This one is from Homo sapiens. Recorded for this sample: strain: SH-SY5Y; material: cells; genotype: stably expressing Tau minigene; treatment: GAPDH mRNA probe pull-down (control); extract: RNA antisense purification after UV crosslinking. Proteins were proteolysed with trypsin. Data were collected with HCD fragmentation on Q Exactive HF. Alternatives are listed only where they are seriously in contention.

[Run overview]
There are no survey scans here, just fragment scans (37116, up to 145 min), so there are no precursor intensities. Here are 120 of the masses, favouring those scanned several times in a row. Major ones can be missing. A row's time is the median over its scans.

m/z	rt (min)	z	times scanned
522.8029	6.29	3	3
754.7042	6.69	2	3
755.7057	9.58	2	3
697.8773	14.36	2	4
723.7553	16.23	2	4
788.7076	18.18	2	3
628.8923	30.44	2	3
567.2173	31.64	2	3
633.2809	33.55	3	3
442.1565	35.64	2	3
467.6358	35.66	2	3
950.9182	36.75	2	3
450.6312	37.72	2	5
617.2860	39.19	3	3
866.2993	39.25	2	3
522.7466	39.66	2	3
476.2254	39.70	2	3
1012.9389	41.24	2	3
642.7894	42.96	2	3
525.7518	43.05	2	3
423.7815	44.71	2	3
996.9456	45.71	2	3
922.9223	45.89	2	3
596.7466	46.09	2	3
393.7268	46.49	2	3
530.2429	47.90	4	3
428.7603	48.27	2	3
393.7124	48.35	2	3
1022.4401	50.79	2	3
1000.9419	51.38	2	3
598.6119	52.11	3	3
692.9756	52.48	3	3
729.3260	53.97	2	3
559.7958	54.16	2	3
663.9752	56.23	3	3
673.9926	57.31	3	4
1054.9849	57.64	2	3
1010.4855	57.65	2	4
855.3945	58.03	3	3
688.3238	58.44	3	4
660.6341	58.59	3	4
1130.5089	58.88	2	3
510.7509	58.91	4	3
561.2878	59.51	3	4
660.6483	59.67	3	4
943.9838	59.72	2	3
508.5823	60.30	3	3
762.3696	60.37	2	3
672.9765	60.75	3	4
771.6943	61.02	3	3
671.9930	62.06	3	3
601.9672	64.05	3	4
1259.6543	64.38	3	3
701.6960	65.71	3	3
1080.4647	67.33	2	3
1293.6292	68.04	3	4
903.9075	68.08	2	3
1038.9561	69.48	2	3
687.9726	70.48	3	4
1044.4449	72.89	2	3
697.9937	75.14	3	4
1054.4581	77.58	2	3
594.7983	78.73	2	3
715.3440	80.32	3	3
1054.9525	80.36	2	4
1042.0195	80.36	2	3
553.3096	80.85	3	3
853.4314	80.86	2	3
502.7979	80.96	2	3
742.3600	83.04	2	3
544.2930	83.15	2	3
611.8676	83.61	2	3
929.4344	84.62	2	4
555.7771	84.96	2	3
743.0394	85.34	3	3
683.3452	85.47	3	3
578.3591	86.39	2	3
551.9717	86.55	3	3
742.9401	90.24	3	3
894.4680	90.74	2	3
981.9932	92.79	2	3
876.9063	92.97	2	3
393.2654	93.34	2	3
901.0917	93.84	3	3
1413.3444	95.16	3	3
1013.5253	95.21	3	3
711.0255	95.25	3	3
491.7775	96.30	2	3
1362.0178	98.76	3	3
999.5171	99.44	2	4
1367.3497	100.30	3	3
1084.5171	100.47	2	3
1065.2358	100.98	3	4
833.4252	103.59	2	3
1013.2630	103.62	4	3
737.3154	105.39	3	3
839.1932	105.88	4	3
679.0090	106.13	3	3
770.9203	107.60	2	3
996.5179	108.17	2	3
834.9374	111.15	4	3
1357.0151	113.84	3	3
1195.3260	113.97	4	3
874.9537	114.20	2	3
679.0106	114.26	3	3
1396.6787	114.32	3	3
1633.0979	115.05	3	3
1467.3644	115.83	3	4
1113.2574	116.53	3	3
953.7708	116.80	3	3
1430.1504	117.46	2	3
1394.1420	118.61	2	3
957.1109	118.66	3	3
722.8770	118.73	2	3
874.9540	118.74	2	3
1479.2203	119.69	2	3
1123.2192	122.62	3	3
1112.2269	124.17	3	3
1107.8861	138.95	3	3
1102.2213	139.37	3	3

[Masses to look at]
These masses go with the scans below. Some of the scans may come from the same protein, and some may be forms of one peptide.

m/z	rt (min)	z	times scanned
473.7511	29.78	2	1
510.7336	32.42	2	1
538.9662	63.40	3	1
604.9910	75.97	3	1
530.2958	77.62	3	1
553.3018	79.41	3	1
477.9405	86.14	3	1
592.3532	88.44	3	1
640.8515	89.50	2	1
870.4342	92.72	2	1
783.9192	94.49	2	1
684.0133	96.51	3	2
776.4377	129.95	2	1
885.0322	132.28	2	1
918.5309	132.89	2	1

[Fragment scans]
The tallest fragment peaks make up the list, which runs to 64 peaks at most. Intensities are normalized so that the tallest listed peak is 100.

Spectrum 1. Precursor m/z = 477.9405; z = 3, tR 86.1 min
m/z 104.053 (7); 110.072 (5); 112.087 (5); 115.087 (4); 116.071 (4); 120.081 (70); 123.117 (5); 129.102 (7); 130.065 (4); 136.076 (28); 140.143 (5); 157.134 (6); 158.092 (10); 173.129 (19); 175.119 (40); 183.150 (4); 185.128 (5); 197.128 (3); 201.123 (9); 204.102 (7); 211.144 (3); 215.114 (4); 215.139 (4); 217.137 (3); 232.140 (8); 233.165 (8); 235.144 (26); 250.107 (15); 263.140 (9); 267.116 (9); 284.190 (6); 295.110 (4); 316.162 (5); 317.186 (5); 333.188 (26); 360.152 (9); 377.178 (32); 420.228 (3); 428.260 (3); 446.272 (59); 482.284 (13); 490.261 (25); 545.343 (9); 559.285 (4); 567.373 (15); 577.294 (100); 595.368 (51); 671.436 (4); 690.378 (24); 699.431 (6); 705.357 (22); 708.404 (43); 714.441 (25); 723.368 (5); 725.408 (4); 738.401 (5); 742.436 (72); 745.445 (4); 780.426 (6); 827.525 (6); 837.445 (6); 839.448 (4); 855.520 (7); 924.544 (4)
Annotation:
Imm-R-NH3: 112.09
Imm-F: 120.08
y1-NH3: 158.09
int(IS-CO): 173.13
y1: 175.12
int(IS): 201.12
y3-NH3: 360.15
y3: 377.18
b7 2+: 428.26
b4: 482.28
y4: 490.26
y5-H2O: 559.29
a5: 567.37
y5: 577.29
b5: 595.37
y6: 690.38
a6: 714.44
b6-NH3: 725.41
b6: 742.44
a7: 827.53
y7: 837.45
b7: 855.52
b8-H2O: 924.54
Best candidate: RPK[Carbamyl]GLFISISDR (85%) / something else (15%)
Source protein: NAD-dependent malic enzyme, mitochondrial (ME2, P23368)

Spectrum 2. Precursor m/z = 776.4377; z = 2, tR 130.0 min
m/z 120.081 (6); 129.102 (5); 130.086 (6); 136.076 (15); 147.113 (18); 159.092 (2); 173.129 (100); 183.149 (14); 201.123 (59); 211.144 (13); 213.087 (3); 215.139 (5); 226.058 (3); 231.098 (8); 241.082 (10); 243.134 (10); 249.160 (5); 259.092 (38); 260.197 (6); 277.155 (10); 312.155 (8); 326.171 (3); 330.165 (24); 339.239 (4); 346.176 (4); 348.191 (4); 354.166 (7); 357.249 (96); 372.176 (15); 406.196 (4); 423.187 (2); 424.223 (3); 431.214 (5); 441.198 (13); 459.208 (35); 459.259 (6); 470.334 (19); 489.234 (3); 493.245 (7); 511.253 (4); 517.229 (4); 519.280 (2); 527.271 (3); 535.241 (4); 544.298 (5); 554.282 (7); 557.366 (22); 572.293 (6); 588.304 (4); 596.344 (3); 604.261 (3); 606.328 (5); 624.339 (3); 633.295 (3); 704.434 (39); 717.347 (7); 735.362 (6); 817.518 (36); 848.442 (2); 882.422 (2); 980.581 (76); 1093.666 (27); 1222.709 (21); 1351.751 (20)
Annotation:
Imm-F: 120.08
y1-H2O: 129.10
y1-NH3: 130.09
Imm-Y: 136.08
y1: 147.11
a2: 173.13
int(LP-CO): 183.15
b2: 201.12
int(LP): 211.14
int(LE-CO): 215.14
int(EE-CO): 231.10
int(EE-H2O): 241.08
int(LE): 243.13
int(IY-CO): 249.16
int(EE): 259.09
y2: 260.20
int(IY): 277.16
b3-H2O: 312.16
b3: 330.17
y3-H2O: 339.24
int(LFS): 348.19
int(LEE-H2O): 354.17
y3: 357.25
int(LEE): 372.18
int(EIY): 406.20
int(YLF): 424.22
a4: 431.21
b4-H2O: 441.20
b4: 459.21
y4: 470.33
int(YLFS): 511.25
int(EIYL): 519.28
int(EEIY): 535.24
a5: 544.30
b5-H2O: 554.28
y5: 557.37
b5: 572.29
y6: 704.43
b6-H2O: 717.35
b6: 735.36
y7: 817.52
b7: 848.44
y8: 980.58
y9: 1093.67
y10: 1222.71
y11: 1351.75
Best candidate: SLEEIYLFSLPIK (99%)
Source protein: Small ribosomal subunit protein uS5 (RPS2, P15880)

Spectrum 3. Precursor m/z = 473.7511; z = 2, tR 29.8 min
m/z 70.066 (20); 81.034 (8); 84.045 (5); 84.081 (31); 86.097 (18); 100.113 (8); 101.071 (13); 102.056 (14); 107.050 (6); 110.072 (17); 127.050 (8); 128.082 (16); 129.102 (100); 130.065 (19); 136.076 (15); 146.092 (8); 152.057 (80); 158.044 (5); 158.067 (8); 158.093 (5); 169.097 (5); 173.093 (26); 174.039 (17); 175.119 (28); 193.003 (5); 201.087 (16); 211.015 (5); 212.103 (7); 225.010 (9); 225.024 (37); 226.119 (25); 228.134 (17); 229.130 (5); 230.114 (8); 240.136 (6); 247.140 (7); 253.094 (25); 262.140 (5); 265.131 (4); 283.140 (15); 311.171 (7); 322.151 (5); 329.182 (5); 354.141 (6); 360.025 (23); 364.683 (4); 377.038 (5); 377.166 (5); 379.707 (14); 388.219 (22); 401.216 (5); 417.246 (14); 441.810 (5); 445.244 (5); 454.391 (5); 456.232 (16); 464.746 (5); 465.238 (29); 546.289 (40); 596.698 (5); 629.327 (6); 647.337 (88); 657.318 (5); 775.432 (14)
Annotation:
Imm-E-H2O: 84.05
Imm-K-NH3: 84.08
Imm-L/I: 86.10
Imm-E: 102.06
y1-NH3: 158.09
y1: 175.12
b3-NH3: 283.14
y6-NH3 2+: 379.71
y6 2+: 388.22
b4: 401.22
y3: 417.25
y7 2+: 445.24
prec-H2O 2+: 464.75
prec-NH3 2+: 465.24
y4: 546.29
y5-H2O: 629.33
y5: 647.34
y6: 775.43
Best candidate: GNKTELER (99%)
Source protein: Serine/arginine-rich splicing factor 3 (SRSF3, P84103)

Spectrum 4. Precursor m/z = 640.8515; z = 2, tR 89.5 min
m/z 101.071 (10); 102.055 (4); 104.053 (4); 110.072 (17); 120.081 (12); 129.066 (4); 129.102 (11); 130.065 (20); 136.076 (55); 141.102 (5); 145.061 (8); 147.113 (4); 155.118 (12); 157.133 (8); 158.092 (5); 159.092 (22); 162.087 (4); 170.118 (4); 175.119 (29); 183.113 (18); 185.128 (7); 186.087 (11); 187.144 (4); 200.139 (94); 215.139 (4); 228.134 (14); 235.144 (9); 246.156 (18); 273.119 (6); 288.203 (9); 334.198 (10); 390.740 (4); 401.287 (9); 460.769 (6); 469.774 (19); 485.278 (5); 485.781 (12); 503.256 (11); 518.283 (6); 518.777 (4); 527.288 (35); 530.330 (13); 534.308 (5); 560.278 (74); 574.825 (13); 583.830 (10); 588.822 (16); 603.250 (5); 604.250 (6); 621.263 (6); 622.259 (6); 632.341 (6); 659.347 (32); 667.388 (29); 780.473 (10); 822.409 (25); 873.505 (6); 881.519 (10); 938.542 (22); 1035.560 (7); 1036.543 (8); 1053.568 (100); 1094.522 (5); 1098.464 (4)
Annotation: none made
Best candidate: no confident match

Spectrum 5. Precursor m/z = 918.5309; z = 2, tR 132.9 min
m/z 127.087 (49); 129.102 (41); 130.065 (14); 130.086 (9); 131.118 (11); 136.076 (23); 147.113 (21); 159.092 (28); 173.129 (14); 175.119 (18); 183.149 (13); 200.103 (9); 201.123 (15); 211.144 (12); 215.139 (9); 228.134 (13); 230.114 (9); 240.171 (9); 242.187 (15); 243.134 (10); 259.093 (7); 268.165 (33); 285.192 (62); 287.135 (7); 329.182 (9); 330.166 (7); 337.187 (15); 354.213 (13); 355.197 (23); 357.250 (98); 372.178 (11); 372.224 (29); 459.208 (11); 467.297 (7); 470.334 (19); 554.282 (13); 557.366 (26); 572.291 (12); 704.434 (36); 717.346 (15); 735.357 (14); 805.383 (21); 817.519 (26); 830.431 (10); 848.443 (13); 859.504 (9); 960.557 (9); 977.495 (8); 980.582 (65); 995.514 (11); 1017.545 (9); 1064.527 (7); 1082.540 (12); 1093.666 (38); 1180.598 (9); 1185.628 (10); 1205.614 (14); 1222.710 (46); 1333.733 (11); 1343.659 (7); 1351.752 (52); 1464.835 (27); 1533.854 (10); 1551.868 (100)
Against scan 2, the neutral mass is about 284.19 Da heavier. Shared peaks include scan 2's y4, y5, y6, y7, y8, y9, y10 and y11.
Annotation:
y1-H2O: 129.10
y1-NH3: 130.09
Imm-Y: 136.08
y1: 147.11
int(SL-CO): 173.13
int(LP-CO): 183.15
int(SL): 201.12
int(LP): 211.14
int(LE-CO): 215.14
y2-H2O: 242.19
int(LE): 243.13
int(EE): 259.09
b2-NH3: 268.17
b2: 285.19
int(SLE): 330.17
b3-H2O: 354.21
b3-NH3: 355.20
y3: 357.25
int(LEE): 372.18
b3: 372.22
int(SLEE): 459.21
b4-H2O: 467.30
y4: 470.33
y5: 557.37
y6: 704.43
y7: 817.52
y8: 980.58
y9: 1093.67
y10: 1222.71
y11-H2O: 1333.73
y11: 1351.75
y12: 1464.84
y13-H2O: 1533.85
y13: 1551.87
Best candidate: IK[Carbamyl]SLEEIYLFSLPIK (90%)
Source protein: Small ribosomal subunit protein uS5 (RPS2, P15880)

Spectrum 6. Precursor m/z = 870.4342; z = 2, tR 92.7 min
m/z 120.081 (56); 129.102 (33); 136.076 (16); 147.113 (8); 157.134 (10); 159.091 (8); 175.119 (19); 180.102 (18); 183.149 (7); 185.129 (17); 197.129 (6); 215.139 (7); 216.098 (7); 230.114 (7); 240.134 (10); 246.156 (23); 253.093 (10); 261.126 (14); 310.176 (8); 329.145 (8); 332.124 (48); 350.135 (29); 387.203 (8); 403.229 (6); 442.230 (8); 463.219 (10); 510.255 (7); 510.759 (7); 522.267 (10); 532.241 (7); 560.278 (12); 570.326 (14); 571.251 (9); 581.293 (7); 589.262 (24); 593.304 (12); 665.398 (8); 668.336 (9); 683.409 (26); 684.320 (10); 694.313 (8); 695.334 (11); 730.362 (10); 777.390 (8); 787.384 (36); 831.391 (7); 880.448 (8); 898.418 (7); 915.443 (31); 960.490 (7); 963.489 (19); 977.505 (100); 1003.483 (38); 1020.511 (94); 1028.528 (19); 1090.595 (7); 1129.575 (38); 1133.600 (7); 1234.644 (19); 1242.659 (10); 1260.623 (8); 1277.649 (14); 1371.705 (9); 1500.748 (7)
Annotation:
Imm-F: 120.08
y1-H2O: 129.10
Imm-Y: 136.08
y1: 147.11
y2: 310.18
b3-H2O: 332.12
b3: 350.14
b4: 463.22
y4: 510.26
y9 2+: 510.76
y5: 581.29
b6-H2O: 589.26
y6: 695.33
y9-NH3: 1003.48
y9: 1020.51
y10: 1133.60
y12-NH3: 1260.62
y12: 1277.65
Best candidate: DSFLGSIPGK[Carbamyl]NAAEYK (85%) / something else (15%)
Source protein: Isoleucine--tRNA ligase, mitochondrial (IARS2, Q9NSE4)

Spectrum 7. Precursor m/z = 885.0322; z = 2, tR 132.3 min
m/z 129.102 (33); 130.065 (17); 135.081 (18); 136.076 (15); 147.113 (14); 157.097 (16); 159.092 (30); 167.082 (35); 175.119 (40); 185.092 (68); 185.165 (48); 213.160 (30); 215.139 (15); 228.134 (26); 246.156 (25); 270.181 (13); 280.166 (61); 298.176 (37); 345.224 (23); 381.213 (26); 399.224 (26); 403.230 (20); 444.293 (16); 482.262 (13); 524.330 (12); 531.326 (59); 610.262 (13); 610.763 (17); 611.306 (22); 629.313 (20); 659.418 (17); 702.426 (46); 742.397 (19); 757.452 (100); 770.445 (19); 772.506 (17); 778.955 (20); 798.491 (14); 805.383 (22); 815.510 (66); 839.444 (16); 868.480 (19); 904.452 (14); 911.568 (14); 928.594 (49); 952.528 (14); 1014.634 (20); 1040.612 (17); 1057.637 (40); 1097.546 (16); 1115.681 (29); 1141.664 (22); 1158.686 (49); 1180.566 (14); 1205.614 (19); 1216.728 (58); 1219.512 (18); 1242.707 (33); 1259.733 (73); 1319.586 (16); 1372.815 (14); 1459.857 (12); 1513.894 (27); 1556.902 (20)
Annotation:
int(PS-CO): 157.10
int(PS-H2O): 167.08
y1: 175.12
int(PS): 185.09
a2: 185.17
b2: 213.16
int(IT): 215.14
y2: 246.16
int(VVA): 270.18
int(LPS-H2O): 280.17
int(LPS): 298.18
y3: 345.22
int(PSIT): 399.22
y4: 444.29
y5: 531.33
int(PSITTE): 629.31
y6: 702.43
y14-NH3 2+: 770.45
y14 2+: 778.96
y7-NH3: 798.49
y7: 815.51
y8-NH3: 911.57
y8: 928.59
y9-NH3: 1040.61
y9: 1057.64
y10-NH3: 1141.66
y10: 1158.69
y11-NH3: 1242.71
y11: 1259.73
y12: 1372.82
y13: 1459.86
y14: 1556.90
Best candidate: VLPSITTEILK[Carbamyl]SVVAR (90%)
Source protein: Prohibitin 1 (PHB1, P35232)

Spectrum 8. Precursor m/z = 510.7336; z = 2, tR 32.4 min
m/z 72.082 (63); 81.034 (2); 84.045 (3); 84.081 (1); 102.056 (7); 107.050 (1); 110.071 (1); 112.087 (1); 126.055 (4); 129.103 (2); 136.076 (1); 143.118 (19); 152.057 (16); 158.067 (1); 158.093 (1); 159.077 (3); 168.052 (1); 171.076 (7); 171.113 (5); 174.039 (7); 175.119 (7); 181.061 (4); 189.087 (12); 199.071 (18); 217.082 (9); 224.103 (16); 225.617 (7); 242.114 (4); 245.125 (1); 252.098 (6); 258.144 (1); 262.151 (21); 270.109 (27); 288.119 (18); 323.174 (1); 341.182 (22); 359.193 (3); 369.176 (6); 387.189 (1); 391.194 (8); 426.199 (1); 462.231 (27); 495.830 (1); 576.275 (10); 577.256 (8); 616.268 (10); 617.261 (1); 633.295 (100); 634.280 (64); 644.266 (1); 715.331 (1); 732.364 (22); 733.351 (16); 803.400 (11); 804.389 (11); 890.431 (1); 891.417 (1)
Annotation:
Imm-E-H2O: 84.05
Imm-K-NH3: 84.08
a1: 102.06
y1-H2O: 129.10
a2: 189.09
b2-H2O: 199.07
b2: 217.08
b3-H2O: 270.11
b3: 288.12
y6-H2O: 715.33
y6: 733.35
y7: 804.39
y8: 891.42
Best candidate: ESAR[Deamidated]QDEGK (65%) / something else (35%)
Source protein: Neuromodulin (GAP43, P17677), if the peptide is right

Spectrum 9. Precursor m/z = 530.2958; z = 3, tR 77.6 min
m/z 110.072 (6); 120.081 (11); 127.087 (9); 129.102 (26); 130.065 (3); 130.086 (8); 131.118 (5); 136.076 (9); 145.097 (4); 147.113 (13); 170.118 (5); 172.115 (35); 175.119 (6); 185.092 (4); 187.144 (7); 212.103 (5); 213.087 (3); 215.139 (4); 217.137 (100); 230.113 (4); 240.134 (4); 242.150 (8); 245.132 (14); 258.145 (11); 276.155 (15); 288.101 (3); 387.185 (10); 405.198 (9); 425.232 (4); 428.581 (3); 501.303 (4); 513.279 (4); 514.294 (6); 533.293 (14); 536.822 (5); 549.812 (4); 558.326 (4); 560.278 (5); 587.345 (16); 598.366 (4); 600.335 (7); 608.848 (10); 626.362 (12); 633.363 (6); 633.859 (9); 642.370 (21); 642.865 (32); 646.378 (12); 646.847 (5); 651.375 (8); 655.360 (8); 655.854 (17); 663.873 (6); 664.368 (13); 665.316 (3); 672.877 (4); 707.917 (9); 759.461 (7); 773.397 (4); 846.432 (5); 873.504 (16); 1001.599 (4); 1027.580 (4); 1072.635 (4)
Annotation: none made
Best candidate: no confident match

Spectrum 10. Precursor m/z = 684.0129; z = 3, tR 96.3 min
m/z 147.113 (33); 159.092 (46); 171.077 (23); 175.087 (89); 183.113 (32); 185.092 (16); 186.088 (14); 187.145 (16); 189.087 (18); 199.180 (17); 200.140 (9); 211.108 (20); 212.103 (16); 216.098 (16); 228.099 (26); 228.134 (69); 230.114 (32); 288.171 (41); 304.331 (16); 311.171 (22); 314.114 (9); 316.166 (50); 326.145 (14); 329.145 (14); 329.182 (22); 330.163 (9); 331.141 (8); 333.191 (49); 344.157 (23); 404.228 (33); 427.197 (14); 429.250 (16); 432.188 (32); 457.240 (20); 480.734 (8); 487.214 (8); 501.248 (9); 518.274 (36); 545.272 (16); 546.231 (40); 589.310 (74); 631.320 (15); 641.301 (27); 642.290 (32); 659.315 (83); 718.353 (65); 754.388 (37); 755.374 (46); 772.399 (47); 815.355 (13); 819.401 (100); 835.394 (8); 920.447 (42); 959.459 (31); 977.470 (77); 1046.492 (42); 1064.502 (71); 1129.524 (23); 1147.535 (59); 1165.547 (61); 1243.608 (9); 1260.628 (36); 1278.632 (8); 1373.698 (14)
Annotation: none made
Best candidate: not identified

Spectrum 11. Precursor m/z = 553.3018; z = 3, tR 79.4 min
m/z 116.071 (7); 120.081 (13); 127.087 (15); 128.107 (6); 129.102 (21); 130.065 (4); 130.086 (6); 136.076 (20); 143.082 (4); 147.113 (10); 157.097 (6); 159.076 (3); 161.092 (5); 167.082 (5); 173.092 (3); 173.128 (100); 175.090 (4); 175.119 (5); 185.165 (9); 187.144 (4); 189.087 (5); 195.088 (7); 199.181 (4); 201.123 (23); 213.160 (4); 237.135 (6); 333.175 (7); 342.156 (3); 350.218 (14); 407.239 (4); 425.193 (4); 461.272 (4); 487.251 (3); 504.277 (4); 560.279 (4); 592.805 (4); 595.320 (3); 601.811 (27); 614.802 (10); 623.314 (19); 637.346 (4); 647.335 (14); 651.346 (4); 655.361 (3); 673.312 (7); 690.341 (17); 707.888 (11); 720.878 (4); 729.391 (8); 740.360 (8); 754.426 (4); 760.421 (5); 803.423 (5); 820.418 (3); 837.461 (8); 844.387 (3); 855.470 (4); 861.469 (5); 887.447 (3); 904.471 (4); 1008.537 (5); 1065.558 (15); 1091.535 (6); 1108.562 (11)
Annotation:
Imm-F: 120.08
y1-H2O: 129.10
y1-NH3: 130.09
y1: 147.11
a2: 173.13
int(VI-CO): 185.17
int(HG): 195.09
b2: 201.12
int(VI): 213.16
int(VH): 237.14
y3: 333.18
int(HGF): 342.16
int(IVH): 350.22
int(IVHG): 407.24
y4-NH3: 487.25
y4: 504.28
y11-NH3 2+: 614.80
y11 2+: 623.31
y6-NH3: 673.31
y6: 690.34
y13-NH3 2+: 720.88
y13 2+: 729.39
b7: 754.43
y7: 803.42
b8-H2O: 837.46
b8: 855.47
y8-NH3: 887.45
y8: 904.47
y10-NH3: 1091.54
y10: 1108.56
Best candidate: TVIVHGFTLGEK[Carbamyl]GEK (90%)
Source protein: Isoleucine--tRNA ligase, mitochondrial (IARS2, Q9NSE4)

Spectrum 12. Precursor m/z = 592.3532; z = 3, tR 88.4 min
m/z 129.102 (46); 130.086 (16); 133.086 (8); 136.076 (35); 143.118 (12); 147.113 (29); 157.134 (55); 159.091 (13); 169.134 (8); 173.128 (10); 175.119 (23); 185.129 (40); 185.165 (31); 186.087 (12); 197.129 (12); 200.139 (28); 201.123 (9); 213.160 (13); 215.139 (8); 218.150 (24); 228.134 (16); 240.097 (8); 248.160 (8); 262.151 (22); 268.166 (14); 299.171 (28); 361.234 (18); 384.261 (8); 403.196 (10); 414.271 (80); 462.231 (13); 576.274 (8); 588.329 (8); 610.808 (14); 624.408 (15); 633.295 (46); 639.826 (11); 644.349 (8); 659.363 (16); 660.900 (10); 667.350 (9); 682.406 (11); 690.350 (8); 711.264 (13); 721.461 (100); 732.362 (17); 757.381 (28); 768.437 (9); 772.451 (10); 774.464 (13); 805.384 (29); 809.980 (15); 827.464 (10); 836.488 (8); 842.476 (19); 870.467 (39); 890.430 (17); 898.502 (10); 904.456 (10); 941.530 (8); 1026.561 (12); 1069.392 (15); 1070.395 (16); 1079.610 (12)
Annotation:
y1-H2O: 129.10
y1-NH3: 130.09
y1: 147.11
a2: 157.13
b2: 185.13
y2-H2O: 200.14
y2-NH3: 201.12
y2: 218.15
int(PVA): 268.17
b3: 299.17
y7 2+: 361.23
y4: 414.27
y6: 624.41
y12 2+: 682.41
y7: 721.46
y8: 836.49
y10: 1079.61
Best candidate: IANILK[Carbamyl]DKDPPIPVAK (50%) / [Carbamyl]-IANILKDKDPPIPVAK (20%) / IANILKDK[Carbamyl]DPPIPVAK (5%) / something else (25%)
Source protein: Protein disulfide-isomerase A4 (PDIA4, P13667), if the peptide is right

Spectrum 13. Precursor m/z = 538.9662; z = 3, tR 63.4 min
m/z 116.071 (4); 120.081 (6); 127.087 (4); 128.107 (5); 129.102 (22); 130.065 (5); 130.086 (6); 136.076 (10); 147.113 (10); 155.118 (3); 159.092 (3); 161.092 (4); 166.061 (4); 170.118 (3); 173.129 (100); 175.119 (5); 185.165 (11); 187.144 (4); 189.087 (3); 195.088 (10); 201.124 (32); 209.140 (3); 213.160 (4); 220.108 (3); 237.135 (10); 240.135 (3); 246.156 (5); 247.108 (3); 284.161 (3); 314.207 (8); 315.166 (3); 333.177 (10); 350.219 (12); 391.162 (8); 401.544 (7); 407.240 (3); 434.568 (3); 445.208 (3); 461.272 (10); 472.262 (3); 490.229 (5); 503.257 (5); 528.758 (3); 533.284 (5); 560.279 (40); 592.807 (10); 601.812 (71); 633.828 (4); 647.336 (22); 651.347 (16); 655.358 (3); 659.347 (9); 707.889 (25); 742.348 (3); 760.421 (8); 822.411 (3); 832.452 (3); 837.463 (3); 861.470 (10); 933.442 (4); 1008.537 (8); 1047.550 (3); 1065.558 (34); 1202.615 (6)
Relative to scan 11, the neutral mass is about 43.01 Da lighter. The peaks in common include that scan's b2, y1 and y3. Shifted by that mass: that scan's y4 to 461.27, y6 to 647.34, y7 to 760.42, y8 to 861.47, y10 to 1065.56.
Annotation:
Imm-F: 120.08
y1-H2O: 129.10
y1-NH3: 130.09
y1: 147.11
a2: 173.13
int(VI-CO): 185.17
int(HG): 195.09
b2: 201.12
int(VH-CO): 209.14
int(VI): 213.16
int(VH): 237.14
b3: 314.21
y3-H2O: 315.17
y3: 333.18
int(IVH): 350.22
int(IVHG): 407.24
y12 3+: 434.57
y4: 461.27
y13 3+: 472.26
y10 2+: 533.28
y11-H2O 2+: 592.81
y11 2+: 601.81
y6: 647.34
y12 2+: 651.35
y13 2+: 707.89
y7: 760.42
b8-H2O: 837.46
y8: 861.47
y9: 1008.54
y10-H2O: 1047.55
y10: 1065.56
y11: 1202.62
Best candidate: TVIVHGFTLGEKGEK (99%)
Source protein: Isoleucine--tRNA ligase, mitochondrial (IARS2, Q9NSE4)

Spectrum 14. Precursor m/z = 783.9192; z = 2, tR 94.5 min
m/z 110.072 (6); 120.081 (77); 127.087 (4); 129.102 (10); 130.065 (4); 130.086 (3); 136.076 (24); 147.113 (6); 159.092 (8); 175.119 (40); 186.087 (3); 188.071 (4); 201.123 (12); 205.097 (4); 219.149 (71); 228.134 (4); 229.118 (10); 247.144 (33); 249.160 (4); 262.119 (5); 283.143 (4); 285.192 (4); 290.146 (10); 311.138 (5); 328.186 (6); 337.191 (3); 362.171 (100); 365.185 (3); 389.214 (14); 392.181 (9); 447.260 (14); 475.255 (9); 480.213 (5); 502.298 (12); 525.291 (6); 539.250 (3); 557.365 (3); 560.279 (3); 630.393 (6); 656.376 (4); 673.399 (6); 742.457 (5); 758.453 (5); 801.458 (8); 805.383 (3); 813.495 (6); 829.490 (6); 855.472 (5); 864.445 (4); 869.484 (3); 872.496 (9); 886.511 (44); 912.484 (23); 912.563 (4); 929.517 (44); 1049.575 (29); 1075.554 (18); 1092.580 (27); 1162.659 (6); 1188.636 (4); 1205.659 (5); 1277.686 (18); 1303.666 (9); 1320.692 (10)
Annotation:
Imm-F: 120.08
Imm-Y: 136.08
y1: 175.12
int(DL-CO): 201.12
a2: 219.15
int(DL): 229.12
b2: 247.14
int(K[Carbamyl]I): 285.19
y2: 290.15
int(VDL): 328.19
b3: 362.17
y3: 389.21
int(DLY): 392.18
a4: 447.26
b4: 475.26
y4: 502.30
y5-NH3: 656.38
y5: 673.40
y6: 801.46
y7-NH3: 855.47
y7: 872.50
y8-NH3: 912.48
y8: 929.52
y9-NH3: 1075.55
y9: 1092.58
y10-NH3: 1188.64
y10: 1205.66
b11: 1277.69
y11-NH3: 1303.67
y11: 1320.69
Best candidate: FVDLYGAQK[Carbamyl]IVDR (85%) / something else (15%)
Source protein: Trifunctional enzyme subunit alpha, mitochondrial (HADHA, P40939)

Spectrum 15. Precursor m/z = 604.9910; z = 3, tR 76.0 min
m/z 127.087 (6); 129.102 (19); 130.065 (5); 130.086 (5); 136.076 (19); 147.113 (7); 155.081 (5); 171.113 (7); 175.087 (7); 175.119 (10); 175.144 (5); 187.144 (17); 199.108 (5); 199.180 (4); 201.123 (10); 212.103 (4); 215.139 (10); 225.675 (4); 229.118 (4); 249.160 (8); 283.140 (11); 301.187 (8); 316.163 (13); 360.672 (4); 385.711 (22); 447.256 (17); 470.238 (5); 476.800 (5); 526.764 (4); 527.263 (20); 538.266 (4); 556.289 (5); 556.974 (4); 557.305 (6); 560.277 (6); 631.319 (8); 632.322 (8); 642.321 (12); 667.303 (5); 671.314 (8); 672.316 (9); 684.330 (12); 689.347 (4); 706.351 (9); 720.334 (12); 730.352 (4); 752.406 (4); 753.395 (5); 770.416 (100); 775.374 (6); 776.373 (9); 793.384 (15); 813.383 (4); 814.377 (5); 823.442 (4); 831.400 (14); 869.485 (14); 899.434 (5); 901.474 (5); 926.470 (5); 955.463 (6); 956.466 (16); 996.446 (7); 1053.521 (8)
Annotation:
y1-H2O: 129.10
y1-NH3: 130.09
y1: 147.11
int(PGG): 212.10
int(PGGA): 283.14
y3: 301.19
y7 2+: 385.71
int(PSRE): 470.24
b6-NH3: 538.27
y16 3+: 556.97
y16 3+ isotope: 557.31
b7-NH3: 667.30
b7: 684.33
y7-H2O: 752.41
y7-NH3: 753.40
y7: 770.42
b8-H2O: 813.38
b8-NH3: 814.38
b8: 831.40
y8: 869.49
b9-H2O: 926.47
Best candidate: [Carbamyl]-TPGGAKEFLVPSREPGK (20%) / TPGGAK[Carbamyl]EFLVPSREPGK (10%) / something else (70%)
Source protein: Aspartate--tRNA ligase, mitochondrial (DARS2, Q6PI48), if the peptide is right

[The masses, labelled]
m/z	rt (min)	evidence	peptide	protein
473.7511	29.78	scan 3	GNKTELER	SRSF3
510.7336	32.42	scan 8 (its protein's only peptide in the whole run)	ESAR[Deamidated]QDEGK (uncertain)	GAP43, if the peptide is right (rests on one peptide)
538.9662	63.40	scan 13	TVIVHGFTLGEKGEK	IARS2
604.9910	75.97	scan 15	[Carbamyl]-TPGGAKEFLVPSREPGK (only a guess)	DARS2, if the peptide is right
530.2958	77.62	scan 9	unlabelled	-
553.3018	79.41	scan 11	TVIVHGFTLGEK[Carbamyl]GEK	IARS2
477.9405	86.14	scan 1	RPK[Carbamyl]GLFISISDR	ME2
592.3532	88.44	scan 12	IANILK[Carbamyl]DKDPPIPVAK (uncertain)	PDIA4, if the peptide is right
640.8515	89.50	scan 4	unlabelled	-
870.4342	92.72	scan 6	DSFLGSIPGK[Carbamyl]NAAEYK	IARS2
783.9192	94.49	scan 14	FVDLYGAQK[Carbamyl]IVDR	HADHA
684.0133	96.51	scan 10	unlabelled	-
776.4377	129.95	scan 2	SLEEIYLFSLPIK	RPS2
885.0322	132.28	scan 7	VLPSITTEILK[Carbamyl]SVVAR	PHB1
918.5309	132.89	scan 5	IK[Carbamyl]SLEEIYLFSLPIK	RPS2

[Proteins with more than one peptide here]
- Scans 2 and 5: 2 peptides of Small ribosomal subunit protein uS5 (RPS2, P15880). These scans cover residues 75-89 of its 293 residues.
- Scans 6, 11 and 13: 2 peptides of Isoleucine--tRNA ligase, mitochondrial (IARS2, Q9NSE4). These scans cover residues 650-664 and 887-902 of its 1012 residues.